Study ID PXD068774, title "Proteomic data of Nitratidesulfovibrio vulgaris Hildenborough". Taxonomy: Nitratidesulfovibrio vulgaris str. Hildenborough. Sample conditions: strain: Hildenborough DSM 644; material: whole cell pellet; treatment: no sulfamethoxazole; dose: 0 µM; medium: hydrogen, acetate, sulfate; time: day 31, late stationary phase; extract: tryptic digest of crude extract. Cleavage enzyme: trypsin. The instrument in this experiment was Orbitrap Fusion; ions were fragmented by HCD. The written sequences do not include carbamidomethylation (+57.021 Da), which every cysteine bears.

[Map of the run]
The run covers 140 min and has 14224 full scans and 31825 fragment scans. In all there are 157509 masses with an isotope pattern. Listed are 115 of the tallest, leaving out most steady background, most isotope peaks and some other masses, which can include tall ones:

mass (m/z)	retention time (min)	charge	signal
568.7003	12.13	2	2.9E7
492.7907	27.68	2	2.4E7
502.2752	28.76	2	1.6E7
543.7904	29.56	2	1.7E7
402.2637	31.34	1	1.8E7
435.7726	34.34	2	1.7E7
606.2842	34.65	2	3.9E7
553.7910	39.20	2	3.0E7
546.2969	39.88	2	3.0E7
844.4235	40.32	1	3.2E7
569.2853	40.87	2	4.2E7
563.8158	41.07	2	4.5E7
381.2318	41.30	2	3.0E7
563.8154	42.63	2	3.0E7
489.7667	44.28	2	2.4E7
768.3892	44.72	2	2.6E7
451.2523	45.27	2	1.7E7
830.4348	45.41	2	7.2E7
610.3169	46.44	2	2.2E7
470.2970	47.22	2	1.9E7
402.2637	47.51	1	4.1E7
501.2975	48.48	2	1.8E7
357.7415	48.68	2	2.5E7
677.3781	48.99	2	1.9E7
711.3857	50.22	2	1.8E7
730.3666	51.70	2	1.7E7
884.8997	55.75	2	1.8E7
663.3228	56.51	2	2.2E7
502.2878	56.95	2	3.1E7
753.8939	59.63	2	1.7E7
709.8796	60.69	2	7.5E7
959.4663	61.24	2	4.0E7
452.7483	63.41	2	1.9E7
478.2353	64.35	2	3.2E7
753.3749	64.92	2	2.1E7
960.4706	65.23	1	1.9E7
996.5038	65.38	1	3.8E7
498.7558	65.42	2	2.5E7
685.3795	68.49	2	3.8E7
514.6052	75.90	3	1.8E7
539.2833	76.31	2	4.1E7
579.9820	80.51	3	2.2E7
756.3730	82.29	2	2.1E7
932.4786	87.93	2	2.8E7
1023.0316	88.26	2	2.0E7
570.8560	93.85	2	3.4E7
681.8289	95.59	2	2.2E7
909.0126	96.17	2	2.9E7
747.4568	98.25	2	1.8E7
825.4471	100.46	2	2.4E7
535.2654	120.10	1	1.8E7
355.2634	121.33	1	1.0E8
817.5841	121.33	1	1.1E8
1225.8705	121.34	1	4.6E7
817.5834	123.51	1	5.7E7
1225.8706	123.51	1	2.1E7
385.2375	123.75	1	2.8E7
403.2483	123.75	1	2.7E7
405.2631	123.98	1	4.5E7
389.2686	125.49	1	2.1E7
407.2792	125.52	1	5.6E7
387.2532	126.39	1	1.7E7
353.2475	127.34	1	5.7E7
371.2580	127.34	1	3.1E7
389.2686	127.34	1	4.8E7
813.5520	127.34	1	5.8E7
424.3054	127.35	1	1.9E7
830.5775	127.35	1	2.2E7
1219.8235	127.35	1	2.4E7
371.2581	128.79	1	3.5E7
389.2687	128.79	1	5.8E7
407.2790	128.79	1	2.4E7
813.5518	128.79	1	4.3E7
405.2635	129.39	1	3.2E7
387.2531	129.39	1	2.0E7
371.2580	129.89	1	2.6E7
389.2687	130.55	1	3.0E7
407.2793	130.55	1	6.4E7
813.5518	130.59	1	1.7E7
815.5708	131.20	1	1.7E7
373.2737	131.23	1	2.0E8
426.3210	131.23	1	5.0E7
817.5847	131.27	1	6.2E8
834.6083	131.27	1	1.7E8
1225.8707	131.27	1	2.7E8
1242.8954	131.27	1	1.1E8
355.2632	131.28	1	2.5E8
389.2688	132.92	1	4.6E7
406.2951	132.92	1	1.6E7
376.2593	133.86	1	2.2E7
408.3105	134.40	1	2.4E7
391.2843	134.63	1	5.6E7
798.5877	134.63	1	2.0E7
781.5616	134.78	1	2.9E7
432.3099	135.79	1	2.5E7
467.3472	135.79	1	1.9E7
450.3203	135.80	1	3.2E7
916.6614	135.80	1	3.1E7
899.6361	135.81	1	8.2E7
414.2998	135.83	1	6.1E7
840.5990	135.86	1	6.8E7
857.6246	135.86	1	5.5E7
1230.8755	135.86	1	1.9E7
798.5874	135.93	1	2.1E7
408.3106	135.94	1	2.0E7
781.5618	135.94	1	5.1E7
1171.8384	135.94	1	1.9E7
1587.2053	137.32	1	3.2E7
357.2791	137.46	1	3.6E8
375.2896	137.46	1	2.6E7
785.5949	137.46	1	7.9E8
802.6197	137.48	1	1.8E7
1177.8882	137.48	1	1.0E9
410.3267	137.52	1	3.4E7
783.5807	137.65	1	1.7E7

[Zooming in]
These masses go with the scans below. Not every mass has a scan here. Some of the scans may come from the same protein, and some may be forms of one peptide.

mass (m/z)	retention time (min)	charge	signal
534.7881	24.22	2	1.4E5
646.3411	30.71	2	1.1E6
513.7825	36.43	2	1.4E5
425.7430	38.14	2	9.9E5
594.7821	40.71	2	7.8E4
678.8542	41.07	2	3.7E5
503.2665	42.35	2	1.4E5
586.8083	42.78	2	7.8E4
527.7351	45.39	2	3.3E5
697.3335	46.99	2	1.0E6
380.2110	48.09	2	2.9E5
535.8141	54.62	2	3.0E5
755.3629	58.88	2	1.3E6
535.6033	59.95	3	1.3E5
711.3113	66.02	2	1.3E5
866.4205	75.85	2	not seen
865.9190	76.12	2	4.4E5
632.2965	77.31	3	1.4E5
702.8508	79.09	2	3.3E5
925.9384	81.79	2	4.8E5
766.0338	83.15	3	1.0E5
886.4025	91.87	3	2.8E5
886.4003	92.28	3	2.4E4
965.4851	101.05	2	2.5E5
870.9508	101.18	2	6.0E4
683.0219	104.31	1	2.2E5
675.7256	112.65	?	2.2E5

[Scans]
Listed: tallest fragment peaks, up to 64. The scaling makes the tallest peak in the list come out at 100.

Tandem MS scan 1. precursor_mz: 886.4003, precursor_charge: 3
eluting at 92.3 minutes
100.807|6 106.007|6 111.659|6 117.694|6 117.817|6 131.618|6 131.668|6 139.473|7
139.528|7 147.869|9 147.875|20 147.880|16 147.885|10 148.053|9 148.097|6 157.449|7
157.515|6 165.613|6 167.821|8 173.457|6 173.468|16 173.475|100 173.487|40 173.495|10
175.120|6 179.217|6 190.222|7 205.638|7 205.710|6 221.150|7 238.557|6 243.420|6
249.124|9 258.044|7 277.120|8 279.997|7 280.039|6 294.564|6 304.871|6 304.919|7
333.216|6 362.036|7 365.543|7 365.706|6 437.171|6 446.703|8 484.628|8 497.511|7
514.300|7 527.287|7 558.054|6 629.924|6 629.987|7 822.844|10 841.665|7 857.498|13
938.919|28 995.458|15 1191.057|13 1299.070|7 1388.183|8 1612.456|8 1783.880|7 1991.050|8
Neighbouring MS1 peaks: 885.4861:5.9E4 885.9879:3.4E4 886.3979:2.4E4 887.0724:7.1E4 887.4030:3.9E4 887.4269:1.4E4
Candidate: EFLDYLDEEESCDLEKQPLER
Confidence in the match: high, 90%
Source protein: Glucose-1-phosphate cytidylyl-transferase (DVU_0072, Q72FZ1)
Peak labels:
mz,ion
175.120,y1
514.300,y4
938.919,y15²⁺
995.458,y16²⁺
1191.057,y19²⁺
277.120,b2
249.124,a2

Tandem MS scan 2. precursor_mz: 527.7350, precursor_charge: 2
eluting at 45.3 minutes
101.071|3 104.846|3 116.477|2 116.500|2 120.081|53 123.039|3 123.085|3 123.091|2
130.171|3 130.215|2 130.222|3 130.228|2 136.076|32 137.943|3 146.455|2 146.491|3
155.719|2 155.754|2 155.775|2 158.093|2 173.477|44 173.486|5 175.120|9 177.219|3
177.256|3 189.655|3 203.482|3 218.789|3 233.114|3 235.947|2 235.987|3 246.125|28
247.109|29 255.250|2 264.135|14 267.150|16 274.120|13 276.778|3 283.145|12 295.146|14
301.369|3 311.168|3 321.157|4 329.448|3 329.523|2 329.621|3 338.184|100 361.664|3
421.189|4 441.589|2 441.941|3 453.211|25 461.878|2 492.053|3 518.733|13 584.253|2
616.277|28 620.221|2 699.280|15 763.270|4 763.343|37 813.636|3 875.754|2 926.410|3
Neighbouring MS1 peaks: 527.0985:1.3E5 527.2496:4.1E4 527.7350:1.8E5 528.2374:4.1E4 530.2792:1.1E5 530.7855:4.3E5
Candidate: QYFYDYR
Confidence in the match: very high, 99%
Source protein: Glucose-1-phosphate cytidylyl-transferase (DVU_0072, Q72FZ1)
Peak labels:
mz,ion
175.120,y1
338.184,y2
453.211,y3
616.277,y4
763.343,y5
926.410,y6
158.093,y1-NH3
321.157,y2-NH3
274.120,b2-H2O
421.189,b3-H2O
584.253,b4-H2O
699.280,b5-H2O
101.071,a1
264.135,a2
518.733,prec-H2O²⁺
120.081,immonium F
136.076,immonium Y

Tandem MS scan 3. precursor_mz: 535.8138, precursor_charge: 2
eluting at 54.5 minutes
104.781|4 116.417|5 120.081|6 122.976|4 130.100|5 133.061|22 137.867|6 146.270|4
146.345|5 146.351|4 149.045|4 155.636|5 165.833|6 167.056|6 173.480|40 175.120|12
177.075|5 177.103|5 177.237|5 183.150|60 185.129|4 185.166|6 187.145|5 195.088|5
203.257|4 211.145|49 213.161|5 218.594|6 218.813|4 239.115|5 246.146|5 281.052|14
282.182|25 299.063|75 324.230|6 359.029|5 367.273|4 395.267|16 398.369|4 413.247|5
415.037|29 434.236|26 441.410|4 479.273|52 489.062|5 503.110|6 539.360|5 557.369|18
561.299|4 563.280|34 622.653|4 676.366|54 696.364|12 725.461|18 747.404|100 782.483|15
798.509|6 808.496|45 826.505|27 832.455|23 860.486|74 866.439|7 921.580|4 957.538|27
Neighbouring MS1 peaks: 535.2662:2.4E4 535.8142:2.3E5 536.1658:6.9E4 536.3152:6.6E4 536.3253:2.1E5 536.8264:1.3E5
Candidate: LPLALEASTR
Confidence in the match: very high, 99%
Source protein: ATPase, histidine kinase-, DNA gyrase B-, and HSP90-like domain protein (DVU_1747, Q72B89)
Peak labels:
mz,ion
175.120,y1
434.236,y4
563.280,y5
676.366,y6
747.404,y7
860.486,y8
957.538,y9
479.273,y9²⁺
211.145,b2
324.230,b3
395.267,b4
183.150,a2
367.273,a4
185.129,internal LA
282.182,internal PLA

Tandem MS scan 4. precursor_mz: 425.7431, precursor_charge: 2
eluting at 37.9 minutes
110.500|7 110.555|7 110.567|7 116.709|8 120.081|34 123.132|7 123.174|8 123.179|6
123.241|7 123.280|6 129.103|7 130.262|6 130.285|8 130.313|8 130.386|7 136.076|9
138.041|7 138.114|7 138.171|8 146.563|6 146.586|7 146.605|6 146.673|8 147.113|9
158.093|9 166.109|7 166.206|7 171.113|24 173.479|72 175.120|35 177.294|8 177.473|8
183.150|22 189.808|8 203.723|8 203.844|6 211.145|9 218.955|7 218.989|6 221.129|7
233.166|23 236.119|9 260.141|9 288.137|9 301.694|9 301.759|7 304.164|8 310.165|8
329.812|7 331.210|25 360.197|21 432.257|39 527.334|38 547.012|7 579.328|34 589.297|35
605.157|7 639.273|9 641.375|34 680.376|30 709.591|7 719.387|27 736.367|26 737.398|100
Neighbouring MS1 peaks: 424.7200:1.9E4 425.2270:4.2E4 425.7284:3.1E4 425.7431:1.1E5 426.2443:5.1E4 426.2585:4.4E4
Candidate: IGTFTGVR
Confidence in the match: very high, 99%
Source protein: Glucose-1-phosphate cytidylyl-transferase (DVU_0072, Q72FZ1)
Peak labels:
mz,ion
175.120,y1
331.210,y3
432.257,y4
579.328,y5
680.376,y6
737.398,y7
171.113,b2
158.093,y1-NH3
719.387,y7-H2O
360.197,y7-H2O²⁺
120.081,immonium F

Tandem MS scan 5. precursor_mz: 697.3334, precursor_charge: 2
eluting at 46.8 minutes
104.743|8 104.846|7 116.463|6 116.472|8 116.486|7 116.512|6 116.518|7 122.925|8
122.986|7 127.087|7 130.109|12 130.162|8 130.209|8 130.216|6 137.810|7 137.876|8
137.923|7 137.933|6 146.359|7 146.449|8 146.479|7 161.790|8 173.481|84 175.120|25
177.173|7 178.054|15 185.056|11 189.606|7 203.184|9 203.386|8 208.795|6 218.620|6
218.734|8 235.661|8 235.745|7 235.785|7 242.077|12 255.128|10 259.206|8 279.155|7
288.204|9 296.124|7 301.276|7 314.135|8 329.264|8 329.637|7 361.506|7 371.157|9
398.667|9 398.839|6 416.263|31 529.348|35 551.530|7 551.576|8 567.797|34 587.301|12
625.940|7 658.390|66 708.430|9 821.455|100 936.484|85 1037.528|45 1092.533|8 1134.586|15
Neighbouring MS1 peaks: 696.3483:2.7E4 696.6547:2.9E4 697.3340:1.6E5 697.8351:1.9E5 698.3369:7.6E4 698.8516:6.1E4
Candidate: DSGPTDYELQIR
Confidence in the match: very high, 99%
Source protein: Lipoprotein, putative (DVU_1195, Q72CT8)
Peak labels:
mz,ion
175.120,y1
288.204,y2
416.263,y3
529.348,y4
658.390,y5
821.455,y6
936.484,y7
1037.528,y8
1134.586,y9
567.797,y9²⁺
587.301,y10-H2O²⁺
185.056,b2-H2O
242.077,b3-H2O
296.124,internal PTD-H2O
314.135,internal PTD
371.157,internal GPTD

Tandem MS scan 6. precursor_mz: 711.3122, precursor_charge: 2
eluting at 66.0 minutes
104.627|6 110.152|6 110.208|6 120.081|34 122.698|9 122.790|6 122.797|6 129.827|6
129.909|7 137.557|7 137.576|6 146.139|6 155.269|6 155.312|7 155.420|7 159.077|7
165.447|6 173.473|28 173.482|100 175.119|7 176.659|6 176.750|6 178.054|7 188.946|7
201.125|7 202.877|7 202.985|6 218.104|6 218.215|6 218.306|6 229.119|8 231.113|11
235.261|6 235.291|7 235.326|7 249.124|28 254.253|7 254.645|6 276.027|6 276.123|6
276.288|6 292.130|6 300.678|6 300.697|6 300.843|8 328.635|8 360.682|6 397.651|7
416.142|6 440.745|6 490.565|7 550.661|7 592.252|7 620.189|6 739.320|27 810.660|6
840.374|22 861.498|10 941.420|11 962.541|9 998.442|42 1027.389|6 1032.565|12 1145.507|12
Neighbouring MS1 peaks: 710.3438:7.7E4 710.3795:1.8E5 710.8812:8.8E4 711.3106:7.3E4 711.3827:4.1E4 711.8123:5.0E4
Candidate: EFFGTTFEQCR
Confidence in the match: very high, 99%
Source protein: ATPase, histidine kinase-, DNA gyrase B-, and HSP90-like domain protein (DVU_1747, Q72B89)
Peak labels:
mz,ion
175.119,y1
592.252,y4
739.320,y5
840.374,y6
941.420,y7
998.442,y8
1145.507,y9
249.124,a2
120.081,immonium F

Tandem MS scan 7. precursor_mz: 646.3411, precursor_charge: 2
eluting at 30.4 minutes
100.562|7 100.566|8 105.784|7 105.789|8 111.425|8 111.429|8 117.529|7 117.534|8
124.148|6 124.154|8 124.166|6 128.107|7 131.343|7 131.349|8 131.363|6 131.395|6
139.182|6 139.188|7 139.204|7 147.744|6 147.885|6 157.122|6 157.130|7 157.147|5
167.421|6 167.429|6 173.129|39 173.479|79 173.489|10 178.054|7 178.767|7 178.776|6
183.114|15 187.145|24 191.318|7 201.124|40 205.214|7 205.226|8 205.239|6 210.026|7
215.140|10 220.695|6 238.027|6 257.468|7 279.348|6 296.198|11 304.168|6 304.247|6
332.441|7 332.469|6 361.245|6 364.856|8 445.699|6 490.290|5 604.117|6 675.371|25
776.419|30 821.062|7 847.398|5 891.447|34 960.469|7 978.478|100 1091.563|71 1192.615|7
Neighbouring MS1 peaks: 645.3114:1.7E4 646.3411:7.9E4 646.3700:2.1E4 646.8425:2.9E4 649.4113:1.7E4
Candidate: VTLSDTGQETLK
Confidence in the match: very high, 99%
Source protein: Glucose-1-phosphate cytidylyl-transferase (DVU_0072, Q72FZ1)
Peak labels:
mz,ion
361.245,y3
490.290,y4
675.371,y6
776.419,y7
891.447,y8
978.478,y9
1091.563,y10
1192.615,y11
201.124,b2
960.469,y9-H2O
183.114,b2-H2O
296.198,b3-H2O
173.129,a2
187.145,internal TL-CO
215.140,internal TL

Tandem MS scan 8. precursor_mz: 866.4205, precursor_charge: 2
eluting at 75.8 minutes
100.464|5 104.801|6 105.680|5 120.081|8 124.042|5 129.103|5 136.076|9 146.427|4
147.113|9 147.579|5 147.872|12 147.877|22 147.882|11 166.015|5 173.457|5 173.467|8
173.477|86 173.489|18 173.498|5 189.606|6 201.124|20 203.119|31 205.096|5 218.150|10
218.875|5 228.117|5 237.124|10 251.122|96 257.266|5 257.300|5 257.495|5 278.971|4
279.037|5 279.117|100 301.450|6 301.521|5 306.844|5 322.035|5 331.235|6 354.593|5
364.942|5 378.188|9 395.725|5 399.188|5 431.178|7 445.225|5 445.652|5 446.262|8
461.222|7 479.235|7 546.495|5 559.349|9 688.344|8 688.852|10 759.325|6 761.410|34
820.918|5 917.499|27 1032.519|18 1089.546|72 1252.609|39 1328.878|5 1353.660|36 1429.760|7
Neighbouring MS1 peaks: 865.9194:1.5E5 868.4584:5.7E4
Candidate: FMVTYGDGVSDIDIAK at M+1
Confidence in the match: very high, 99%
Source protein: Glucose-1-phosphate cytidylyl-transferase (DVU_0072, Q72FZ1)
Peak labels:
mz,ion
147.113,y1
218.150,y2
331.235,y3
446.262,y4
559.349,y5
761.410,y7
917.499,y9
1032.519,y10
1089.546,y11
1252.609,y12
1353.660,y13
279.117,b2
378.188,b3
479.235,b4
129.103,y1-H2O
201.124,y2-NH3
461.222,b4-H2O
251.122,a2
431.178,internal SDID
120.081,immonium F
136.076,immonium Y

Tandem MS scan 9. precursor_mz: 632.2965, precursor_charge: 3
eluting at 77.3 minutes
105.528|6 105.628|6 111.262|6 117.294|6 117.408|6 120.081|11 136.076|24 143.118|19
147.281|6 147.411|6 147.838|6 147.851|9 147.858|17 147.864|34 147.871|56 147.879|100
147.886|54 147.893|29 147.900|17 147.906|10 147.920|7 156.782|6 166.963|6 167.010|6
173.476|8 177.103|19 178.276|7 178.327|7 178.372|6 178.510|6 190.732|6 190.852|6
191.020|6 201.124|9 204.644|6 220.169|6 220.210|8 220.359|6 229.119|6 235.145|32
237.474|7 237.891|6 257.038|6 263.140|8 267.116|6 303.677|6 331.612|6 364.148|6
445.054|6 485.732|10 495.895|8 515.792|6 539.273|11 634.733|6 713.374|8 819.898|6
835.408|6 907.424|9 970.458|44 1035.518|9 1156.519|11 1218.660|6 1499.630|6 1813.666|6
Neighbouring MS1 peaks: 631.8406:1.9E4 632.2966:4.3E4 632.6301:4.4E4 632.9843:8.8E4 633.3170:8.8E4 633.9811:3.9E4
Candidate: VYESFLGEPCSNLSHR
Confidence in the match: high, 90%
Source protein: [Fe] hydrogenase gamma (hydC, Q72B67)
Peak labels:
mz,ion
713.374,y6
970.458,y8
485.732,y8²⁺
1156.519,y10
263.140,b2
907.424,b8-H2O
235.145,a2
120.081,immonium F
136.076,immonium Y

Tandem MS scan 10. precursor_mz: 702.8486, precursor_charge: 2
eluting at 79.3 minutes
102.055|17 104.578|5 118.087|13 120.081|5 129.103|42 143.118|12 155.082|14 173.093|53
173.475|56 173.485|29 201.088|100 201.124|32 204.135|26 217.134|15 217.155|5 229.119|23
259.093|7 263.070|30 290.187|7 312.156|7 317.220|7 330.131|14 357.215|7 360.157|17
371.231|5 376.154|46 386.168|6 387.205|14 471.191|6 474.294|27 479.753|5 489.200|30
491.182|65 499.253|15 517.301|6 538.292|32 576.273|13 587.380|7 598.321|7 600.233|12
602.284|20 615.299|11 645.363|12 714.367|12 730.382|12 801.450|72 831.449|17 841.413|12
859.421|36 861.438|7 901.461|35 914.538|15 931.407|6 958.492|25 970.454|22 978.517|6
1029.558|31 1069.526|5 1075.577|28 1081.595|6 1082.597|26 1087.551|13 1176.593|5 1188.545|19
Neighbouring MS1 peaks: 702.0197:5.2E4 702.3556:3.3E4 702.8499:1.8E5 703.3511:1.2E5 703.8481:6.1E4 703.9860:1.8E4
Candidate: unidentified
A peptide near this m/z would explain some peaks: DLM(+15.99)DIVGGAEALKG/2 at m/z 702.86, with y2 204.135, b2 229.119, y3 317.220, b3 376.154, b4 491.182, y5 517.301, y9 801.450, y11 1029.558, y12 1176.593

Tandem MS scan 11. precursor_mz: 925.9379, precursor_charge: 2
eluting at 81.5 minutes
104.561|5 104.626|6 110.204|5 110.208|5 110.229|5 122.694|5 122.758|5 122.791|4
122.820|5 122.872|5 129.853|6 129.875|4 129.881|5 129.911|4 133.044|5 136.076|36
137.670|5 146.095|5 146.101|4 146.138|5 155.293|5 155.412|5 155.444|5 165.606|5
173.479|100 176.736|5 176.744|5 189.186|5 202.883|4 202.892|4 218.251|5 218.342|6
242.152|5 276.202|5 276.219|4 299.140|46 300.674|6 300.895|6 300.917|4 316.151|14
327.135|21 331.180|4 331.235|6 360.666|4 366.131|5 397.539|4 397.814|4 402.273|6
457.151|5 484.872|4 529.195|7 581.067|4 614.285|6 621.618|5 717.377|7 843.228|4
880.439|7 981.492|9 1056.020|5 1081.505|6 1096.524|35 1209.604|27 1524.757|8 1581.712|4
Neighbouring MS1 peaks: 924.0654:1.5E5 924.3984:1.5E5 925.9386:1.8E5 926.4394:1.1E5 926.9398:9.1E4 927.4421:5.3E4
Candidate: YYSDLLDTYDEAAAIK
Confidence in the match: very high, 99%
Source protein: Lipoprotein, putative (DVU_1195, Q72CT8)
Peak labels:
mz,ion
331.235,y3
402.273,y4
717.377,y7
880.439,y8
981.492,y9
1096.524,y10
1209.604,y11
1524.757,y14
327.135,b2
529.195,b4
299.140,a2
316.151,internal SDL
366.131,internal YSD
136.076,immonium Y

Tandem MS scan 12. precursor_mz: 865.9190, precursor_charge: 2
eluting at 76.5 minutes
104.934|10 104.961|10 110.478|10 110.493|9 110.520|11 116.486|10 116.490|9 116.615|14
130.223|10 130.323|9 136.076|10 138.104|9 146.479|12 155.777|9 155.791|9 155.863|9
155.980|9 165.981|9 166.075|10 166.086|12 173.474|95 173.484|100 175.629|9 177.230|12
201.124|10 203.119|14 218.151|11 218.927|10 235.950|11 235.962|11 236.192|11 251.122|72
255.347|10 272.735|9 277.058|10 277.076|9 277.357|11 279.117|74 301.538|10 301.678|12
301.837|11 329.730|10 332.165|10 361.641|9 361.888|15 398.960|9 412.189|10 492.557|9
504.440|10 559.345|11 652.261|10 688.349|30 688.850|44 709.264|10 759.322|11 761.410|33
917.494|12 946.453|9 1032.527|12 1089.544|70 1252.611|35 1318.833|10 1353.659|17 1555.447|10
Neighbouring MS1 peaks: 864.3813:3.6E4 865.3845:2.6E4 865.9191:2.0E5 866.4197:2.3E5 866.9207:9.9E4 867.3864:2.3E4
Candidate: FMVTYGDGVSDIDIAK
Confidence in the match: very high, 99%
Source protein: Glucose-1-phosphate cytidylyl-transferase (DVU_0072, Q72FZ1)
Peak labels:
mz,ion
218.151,y2
559.345,y5
761.410,y7
917.494,y9
1032.527,y10
1089.544,y11
1252.611,y12
1353.659,y13
279.117,b2
201.124,y2-NH3
251.122,a2
332.165,internal MVT
136.076,immonium Y

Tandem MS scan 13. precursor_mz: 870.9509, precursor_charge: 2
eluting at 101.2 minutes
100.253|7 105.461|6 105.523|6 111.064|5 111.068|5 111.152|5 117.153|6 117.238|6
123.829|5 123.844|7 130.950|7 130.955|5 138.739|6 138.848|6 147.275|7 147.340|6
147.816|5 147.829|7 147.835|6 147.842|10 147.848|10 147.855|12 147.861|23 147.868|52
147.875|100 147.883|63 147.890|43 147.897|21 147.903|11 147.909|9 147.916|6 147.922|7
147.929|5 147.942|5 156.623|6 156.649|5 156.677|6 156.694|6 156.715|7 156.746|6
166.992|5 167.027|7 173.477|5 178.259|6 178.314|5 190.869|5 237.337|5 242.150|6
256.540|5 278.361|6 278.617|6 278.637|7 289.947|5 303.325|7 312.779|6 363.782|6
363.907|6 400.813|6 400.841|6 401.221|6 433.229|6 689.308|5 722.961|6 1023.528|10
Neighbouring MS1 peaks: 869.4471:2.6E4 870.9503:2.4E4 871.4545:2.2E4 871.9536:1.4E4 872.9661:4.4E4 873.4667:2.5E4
Candidate: IQFEVTPAFEGFSIR
Confidence in the match: very low, 35%
Other possibilities: another sequence or form (moderate, 65%)
Source protein: ATPase, histidine kinase-, DNA gyrase B-, and HSP90-like domain protein (DVU_1747, Q72B89), if the peptide is right
Peak labels:
mz,ion
1023.528,y9
242.150,b2

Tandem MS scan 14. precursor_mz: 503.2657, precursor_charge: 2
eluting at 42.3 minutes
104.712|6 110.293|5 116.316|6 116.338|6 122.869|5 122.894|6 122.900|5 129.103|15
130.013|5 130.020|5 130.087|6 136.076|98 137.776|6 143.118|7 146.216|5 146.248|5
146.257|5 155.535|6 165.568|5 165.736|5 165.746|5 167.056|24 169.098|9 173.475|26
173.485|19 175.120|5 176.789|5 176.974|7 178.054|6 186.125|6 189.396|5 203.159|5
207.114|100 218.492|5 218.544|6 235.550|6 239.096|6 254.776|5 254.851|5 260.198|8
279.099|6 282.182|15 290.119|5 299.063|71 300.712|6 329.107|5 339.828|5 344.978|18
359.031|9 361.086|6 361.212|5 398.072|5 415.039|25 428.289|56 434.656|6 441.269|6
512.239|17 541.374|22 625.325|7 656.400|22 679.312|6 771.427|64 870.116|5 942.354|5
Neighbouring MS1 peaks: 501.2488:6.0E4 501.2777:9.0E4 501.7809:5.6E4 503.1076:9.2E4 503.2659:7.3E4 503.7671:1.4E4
Candidate: AYDDLPAIK
Confidence in the match: very high, 99%
Source protein: ATPase, histidine kinase-, DNA gyrase B-, and HSP90-like domain protein (DVU_1747, Q72B89)
Peak labels:
mz,ion
260.198,y2
428.289,y4
541.374,y5
656.400,y6
771.427,y7
129.103,y1-H2O
130.087,y1-NH3
207.114,a2
169.098,internal PA
279.099,internal YD
282.182,internal LPA
136.076,immonium Y

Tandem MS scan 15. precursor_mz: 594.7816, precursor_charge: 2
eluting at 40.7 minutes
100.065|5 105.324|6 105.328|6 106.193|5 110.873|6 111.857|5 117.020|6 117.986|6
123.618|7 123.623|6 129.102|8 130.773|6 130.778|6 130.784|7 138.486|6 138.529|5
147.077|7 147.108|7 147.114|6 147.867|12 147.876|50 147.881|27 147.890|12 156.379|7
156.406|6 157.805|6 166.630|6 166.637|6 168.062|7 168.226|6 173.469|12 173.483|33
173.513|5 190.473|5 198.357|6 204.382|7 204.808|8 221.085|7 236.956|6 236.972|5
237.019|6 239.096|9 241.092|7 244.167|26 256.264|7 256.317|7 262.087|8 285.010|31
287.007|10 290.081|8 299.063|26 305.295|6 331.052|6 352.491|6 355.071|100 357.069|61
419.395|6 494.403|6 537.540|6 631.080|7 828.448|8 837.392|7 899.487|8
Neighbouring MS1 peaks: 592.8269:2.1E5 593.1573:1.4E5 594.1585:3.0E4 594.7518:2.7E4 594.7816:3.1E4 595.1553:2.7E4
Candidate: CEAEGLLGDPK
Confidence in the match: high, 90%
Source protein: ATPase, histidine kinase-, DNA gyrase B-, and HSP90-like domain protein (DVU_1747, Q72B89)
Peak labels:
mz,ion
147.114,y1
244.167,y2
828.448,y8
899.487,y9
290.081,b2
129.102,y1-H2O
262.087,a2

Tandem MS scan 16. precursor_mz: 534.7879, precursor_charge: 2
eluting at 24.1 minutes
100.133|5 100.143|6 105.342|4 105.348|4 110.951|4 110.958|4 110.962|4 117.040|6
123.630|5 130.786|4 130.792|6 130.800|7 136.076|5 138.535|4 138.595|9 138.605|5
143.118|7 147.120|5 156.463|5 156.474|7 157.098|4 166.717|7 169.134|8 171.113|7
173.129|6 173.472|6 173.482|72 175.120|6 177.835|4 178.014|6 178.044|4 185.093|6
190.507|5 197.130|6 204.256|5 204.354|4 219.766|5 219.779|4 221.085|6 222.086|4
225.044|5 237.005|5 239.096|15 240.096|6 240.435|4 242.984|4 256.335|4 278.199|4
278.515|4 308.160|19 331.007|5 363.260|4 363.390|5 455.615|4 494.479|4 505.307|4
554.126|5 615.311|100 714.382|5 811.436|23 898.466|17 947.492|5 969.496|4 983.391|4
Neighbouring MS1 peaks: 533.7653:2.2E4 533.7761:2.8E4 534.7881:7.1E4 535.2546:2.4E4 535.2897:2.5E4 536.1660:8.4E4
Candidate: VASPVPVEDR
Confidence in the match: very high, 99%
Source protein: ATPase, histidine kinase-, DNA gyrase B-, and HSP90-like domain protein (DVU_1747, Q72B89)
Peak labels:
mz,ion
175.120,y1
615.311,y5
308.160,y5²⁺
714.382,y6
811.436,y7
898.466,y8
969.496,y9
171.113,b2
143.118,a2

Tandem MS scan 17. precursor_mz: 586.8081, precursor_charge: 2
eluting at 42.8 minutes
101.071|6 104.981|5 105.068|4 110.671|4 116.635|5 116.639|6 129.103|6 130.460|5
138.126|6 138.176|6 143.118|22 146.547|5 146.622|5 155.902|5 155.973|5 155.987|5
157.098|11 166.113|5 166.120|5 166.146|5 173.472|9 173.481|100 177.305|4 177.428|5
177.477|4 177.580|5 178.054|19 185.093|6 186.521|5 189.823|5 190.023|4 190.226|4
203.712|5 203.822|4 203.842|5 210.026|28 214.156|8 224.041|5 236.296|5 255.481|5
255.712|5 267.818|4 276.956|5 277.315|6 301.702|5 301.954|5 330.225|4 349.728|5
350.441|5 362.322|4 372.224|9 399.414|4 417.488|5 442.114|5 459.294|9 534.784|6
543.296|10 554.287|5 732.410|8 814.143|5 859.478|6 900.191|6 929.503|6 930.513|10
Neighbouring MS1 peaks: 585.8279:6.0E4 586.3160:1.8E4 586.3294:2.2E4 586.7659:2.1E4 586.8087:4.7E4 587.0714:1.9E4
Candidate: SPQQCLGALAK
Confidence in the match: low, 55%
Other possibilities: another sequence or form (low, 45%)
Source protein: [Fe] hydrogenase gamma (hydC, Q72B67), if the peptide is right
Peak labels:
mz,ion
459.294,y5
732.410,y7
543.296,y10²⁺
185.093,b2
129.103,y1-H2O
534.784,y10-NH3²⁺
157.098,a2
101.071,immonium Q

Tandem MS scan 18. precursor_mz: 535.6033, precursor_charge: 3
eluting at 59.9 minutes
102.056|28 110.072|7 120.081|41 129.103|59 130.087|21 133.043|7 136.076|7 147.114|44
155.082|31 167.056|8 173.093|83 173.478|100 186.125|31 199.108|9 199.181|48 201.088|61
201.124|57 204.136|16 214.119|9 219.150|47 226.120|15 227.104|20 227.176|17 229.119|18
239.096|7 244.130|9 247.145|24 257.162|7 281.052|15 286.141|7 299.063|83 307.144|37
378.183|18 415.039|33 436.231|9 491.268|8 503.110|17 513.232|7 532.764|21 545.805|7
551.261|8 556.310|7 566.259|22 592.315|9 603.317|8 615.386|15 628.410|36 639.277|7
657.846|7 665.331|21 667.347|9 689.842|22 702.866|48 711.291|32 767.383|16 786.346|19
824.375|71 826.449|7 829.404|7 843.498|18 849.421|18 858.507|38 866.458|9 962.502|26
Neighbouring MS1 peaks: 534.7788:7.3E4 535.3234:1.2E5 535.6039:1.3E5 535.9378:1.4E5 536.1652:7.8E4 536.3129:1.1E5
Candidate: AEAGADKLEQTLACK
Confidence in the match: very high, 99%
Source protein: ATPase, histidine kinase-, DNA gyrase B-, and HSP90-like domain protein (DVU_1747, Q72B89)
Peak labels:
mz,ion
147.114,y1
307.144,y2
378.183,y3
491.268,y4
592.315,y5
849.421,y7
962.502,y8
545.805,y9²⁺
603.317,y10²⁺
667.347,y12²⁺
702.866,y13²⁺
767.383,y14²⁺
201.088,b2
129.103,y1-H2O
130.087,y1-NH3
173.093,a2
244.130,a3
102.056,immonium E
133.043,immonium C(cam)

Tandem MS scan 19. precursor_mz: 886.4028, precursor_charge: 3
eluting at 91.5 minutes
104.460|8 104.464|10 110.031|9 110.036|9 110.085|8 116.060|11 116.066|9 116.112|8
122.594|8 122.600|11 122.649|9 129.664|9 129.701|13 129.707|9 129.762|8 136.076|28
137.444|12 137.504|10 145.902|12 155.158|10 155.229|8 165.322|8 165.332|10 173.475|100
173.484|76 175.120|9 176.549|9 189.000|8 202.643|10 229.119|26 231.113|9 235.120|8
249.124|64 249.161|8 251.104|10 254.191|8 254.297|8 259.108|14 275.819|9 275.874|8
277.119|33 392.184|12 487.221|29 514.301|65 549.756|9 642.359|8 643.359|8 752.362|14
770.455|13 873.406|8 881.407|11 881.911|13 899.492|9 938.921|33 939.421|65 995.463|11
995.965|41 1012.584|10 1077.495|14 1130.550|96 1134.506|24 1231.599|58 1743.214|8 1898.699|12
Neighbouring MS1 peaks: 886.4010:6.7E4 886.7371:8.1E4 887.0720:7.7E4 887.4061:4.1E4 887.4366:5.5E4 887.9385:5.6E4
The same precursor as scan 1. Shared peaks include scan 1's b2, y1, y4, y15²⁺ and y16²⁺.
Candidate: EFLDYLDEEESCDLEKQPLER
Confidence in the match: very high, 99%
Source protein: Glucose-1-phosphate cytidylyl-transferase (DVU_0072, Q72FZ1)
Peak labels:
mz,ion
175.120,y1
514.301,y4
642.359,y5
770.455,y6
899.492,y7
1012.584,y8
752.362,y12²⁺
881.407,y14²⁺
938.921,y15²⁺
995.463,y16²⁺
1134.506,y18²⁺
277.119,b2
259.108,b2-H2O
487.221,b4-H2O
249.124,a2
392.184,internal LDY
136.076,immonium Y
881.911,y14²⁺ 13C
939.421,y15²⁺ 13C

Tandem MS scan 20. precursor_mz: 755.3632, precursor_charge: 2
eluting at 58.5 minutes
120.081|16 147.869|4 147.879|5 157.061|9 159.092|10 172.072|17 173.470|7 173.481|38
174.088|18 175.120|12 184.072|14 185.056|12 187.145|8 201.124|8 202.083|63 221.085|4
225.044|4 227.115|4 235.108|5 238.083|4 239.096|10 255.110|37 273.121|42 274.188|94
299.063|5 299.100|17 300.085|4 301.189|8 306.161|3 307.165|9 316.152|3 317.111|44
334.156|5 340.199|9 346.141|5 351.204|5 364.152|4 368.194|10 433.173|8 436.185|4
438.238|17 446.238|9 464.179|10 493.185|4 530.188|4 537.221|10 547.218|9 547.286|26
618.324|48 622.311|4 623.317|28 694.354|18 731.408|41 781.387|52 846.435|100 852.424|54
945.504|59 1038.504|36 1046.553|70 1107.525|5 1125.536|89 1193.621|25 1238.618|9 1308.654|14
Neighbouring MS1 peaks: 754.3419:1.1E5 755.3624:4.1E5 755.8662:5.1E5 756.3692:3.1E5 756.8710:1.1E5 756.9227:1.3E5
Candidate: NSDFTVDLATGDVR
Confidence in the match: very high, 99%
Source protein: Glucose-1-phosphate cytidylyl-transferase (DVU_0072, Q72FZ1)
Peak labels:
mz,ion
175.120,y1
274.188,y2
446.238,y4
547.286,y5
618.324,y6
731.408,y7
846.435,y8
945.504,y9
1046.553,y10
1193.621,y11
1308.654,y12
202.083,b2
317.111,b3
464.179,b4
184.072,b2-H2O
185.056,b2-NH3
299.100,b3-H2O
300.085,b3-NH3
547.218,b5-H2O
174.088,a2
436.185,a4
201.124,internal TV
316.152,internal TVD
346.141,internal DFT-H2O
364.152,internal DFT
120.081,immonium F
Probably mixed in: GNTISWASAGQSGFK/2 at m/z 755.87, with b2 172.072, b3 273.121, y3 351.204, y4 438.238, y6 623.317, y7 694.354, y8 781.387, y9 852.424, y10 1038.504, y11 1125.536, y12 1238.618

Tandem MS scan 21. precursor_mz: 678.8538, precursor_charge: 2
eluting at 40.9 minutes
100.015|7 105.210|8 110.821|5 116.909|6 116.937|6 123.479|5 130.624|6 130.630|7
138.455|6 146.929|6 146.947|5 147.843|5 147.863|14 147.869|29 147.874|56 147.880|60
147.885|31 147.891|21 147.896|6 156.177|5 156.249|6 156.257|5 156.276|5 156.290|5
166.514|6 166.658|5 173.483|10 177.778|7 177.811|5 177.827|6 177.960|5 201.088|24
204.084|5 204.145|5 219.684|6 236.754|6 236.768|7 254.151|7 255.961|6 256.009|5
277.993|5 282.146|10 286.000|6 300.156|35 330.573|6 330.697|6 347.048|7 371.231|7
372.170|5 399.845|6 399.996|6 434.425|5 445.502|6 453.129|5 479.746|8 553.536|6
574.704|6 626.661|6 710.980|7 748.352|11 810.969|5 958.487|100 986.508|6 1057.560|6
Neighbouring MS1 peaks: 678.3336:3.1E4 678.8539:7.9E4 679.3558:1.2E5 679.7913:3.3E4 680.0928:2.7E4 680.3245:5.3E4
Candidate: EAVVPLGEGN(+0.98)GSVK
Confidence in the match: low, 40%
Other possibilities: another sequence or form (low, 60%)
Source protein: [Fe] hydrogenase gamma (hydC, Q72B67), if the peptide is right
Peak labels:
mz,ion
748.352,y8
958.487,y10
479.746,y10²⁺
1057.560,y11
201.088,b2
300.156,b3
282.146,b3-H2O

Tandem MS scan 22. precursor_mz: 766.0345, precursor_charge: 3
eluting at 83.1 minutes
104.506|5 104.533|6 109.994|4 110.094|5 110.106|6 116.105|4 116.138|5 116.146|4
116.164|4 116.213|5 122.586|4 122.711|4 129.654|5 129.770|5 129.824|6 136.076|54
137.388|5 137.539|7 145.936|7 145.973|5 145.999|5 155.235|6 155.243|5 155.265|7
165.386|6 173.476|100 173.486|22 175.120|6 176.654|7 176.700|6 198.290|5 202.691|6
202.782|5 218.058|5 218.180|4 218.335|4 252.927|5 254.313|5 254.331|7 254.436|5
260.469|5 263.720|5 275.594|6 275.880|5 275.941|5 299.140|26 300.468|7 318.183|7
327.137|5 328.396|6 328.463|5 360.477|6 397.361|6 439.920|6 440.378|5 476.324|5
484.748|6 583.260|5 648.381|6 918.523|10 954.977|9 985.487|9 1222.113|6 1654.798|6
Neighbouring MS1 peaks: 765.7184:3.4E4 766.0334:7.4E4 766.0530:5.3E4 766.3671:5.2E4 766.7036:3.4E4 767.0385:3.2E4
Candidate: unassigned

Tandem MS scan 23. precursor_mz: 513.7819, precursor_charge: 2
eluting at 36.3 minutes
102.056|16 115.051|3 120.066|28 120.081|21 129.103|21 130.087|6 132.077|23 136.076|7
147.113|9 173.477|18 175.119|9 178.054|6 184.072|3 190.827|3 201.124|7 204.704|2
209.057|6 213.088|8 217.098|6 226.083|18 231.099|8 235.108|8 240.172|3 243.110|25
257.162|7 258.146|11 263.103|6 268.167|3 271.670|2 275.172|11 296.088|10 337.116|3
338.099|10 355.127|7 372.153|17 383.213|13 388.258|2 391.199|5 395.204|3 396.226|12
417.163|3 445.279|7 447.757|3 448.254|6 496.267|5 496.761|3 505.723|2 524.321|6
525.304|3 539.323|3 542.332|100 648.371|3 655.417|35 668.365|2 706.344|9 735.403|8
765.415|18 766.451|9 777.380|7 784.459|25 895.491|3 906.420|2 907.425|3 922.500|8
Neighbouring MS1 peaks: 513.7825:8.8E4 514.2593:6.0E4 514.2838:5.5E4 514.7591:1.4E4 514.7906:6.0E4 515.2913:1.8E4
Candidate: NQELPGIQK
Confidence in the match: very high, 99%
Source protein: ATPase, histidine kinase-, DNA gyrase B-, and HSP90-like domain protein (DVU_1747, Q72B89)
Peak labels:
mz,ion
147.113,y1
275.172,y2
388.258,y3
445.279,y4
542.332,y5
271.670,y5²⁺
655.417,y6
784.459,y7
243.110,b2
372.153,b3
129.103,y1-H2O
130.087,y1-NH3
257.162,y2-H2O
258.146,y2-NH3
525.304,y5-NH3
766.451,y7-H2O
895.491,y8-NH3
447.757,y8-H2O²⁺
448.254,y8-NH3²⁺
226.083,b2-NH3
355.127,b3-NH3
268.167,internal LPG
396.226,internal PGIQ
102.056,immonium E

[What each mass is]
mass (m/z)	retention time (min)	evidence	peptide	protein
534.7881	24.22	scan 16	VASPVPVEDR	ATPase, histidine kinase-, DNA gyrase B-, and HSP90-like domain protein (Q72B89)
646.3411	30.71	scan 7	VTLSDTGQETLK	Glucose-1-phosphate cytidylyl-transferase (Q72FZ1)
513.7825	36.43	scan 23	NQELPGIQK	ATPase, histidine kinase-, DNA gyrase B-, and HSP90-like domain protein (Q72B89)
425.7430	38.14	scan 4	IGTFTGVR	Glucose-1-phosphate cytidylyl-transferase (Q72FZ1)
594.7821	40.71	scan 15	CEAEGLLGDPK	ATPase, histidine kinase-, DNA gyrase B-, and HSP90-like domain protein (Q72B89)
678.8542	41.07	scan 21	EAVVPLGEGN(+0.98)GSVK (only a guess)	hydC, if the peptide is right
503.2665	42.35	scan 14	AYDDLPAIK	ATPase, histidine kinase-, DNA gyrase B-, and HSP90-like domain protein (Q72B89)
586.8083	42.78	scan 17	SPQQCLGALAK (uncertain)	hydC, if the peptide is right
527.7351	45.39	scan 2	QYFYDYR	Glucose-1-phosphate cytidylyl-transferase (Q72FZ1)
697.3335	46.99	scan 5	DSGPTDYELQIR	Lipoprotein, putative (Q72CT8)
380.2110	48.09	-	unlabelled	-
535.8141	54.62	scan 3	LPLALEASTR	ATPase, histidine kinase-, DNA gyrase B-, and HSP90-like domain protein (Q72B89)
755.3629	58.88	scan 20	NSDFTVDLATGDVR	Glucose-1-phosphate cytidylyl-transferase (Q72FZ1)
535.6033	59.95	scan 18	AEAGADKLEQTLACK	ATPase, histidine kinase-, DNA gyrase B-, and HSP90-like domain protein (Q72B89)
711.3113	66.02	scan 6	EFFGTTFEQCR	ATPase, histidine kinase-, DNA gyrase B-, and HSP90-like domain protein (Q72B89)
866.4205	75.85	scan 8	FMVTYGDGVSDIDIAK at M+1	Glucose-1-phosphate cytidylyl-transferase (Q72FZ1)
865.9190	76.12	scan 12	FMVTYGDGVSDIDIAK	Glucose-1-phosphate cytidylyl-transferase (Q72FZ1)
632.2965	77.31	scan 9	VYESFLGEPCSNLSHR	hydC
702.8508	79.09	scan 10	unlabelled	-
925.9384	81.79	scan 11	YYSDLLDTYDEAAAIK	Lipoprotein, putative (Q72CT8)
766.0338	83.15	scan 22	unlabelled	-
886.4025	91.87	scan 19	EFLDYLDEEESCDLEKQPLER	Glucose-1-phosphate cytidylyl-transferase (Q72FZ1)
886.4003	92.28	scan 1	EFLDYLDEEESCDLEKQPLER	Glucose-1-phosphate cytidylyl-transferase (Q72FZ1)
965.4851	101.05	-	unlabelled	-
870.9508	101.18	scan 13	IQFEVTPAFEGFSIR (only a guess)	ATPase, histidine kinase-, DNA gyrase B-, and HSP90-like domain protein (Q72B89), if the peptide is right
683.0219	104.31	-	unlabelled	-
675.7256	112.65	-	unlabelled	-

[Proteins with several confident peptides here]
- Scans 1, 2, 4, 7, 8, 12, 19 and 20: 6 peptides of Glucose-1-phosphate cytidylyl-transferase (DVU_0072, Q72FZ1). These scans cover residues 62-68, 71-84, 96-107, 123-138, 149-156 and 195-215 of its 259 residues.
- Scans 3, 6, 14, 15, 16, 18 and 23: 7 peptides of ATPase, histidine kinase-, DNA gyrase B-, and HSP90-like domain protein (DVU_1747, Q72B89). These scans cover residues 83-92, 505-513, 541-574, 627-637 and 843-853 of its 981 residues. Scan 13 may belong here too.
- Scans 5 and 11: 2 peptides of Lipoprotein, putative (DVU_1195, Q72CT8). These scans cover residues 82-93 and 139-154 of its 172 residues.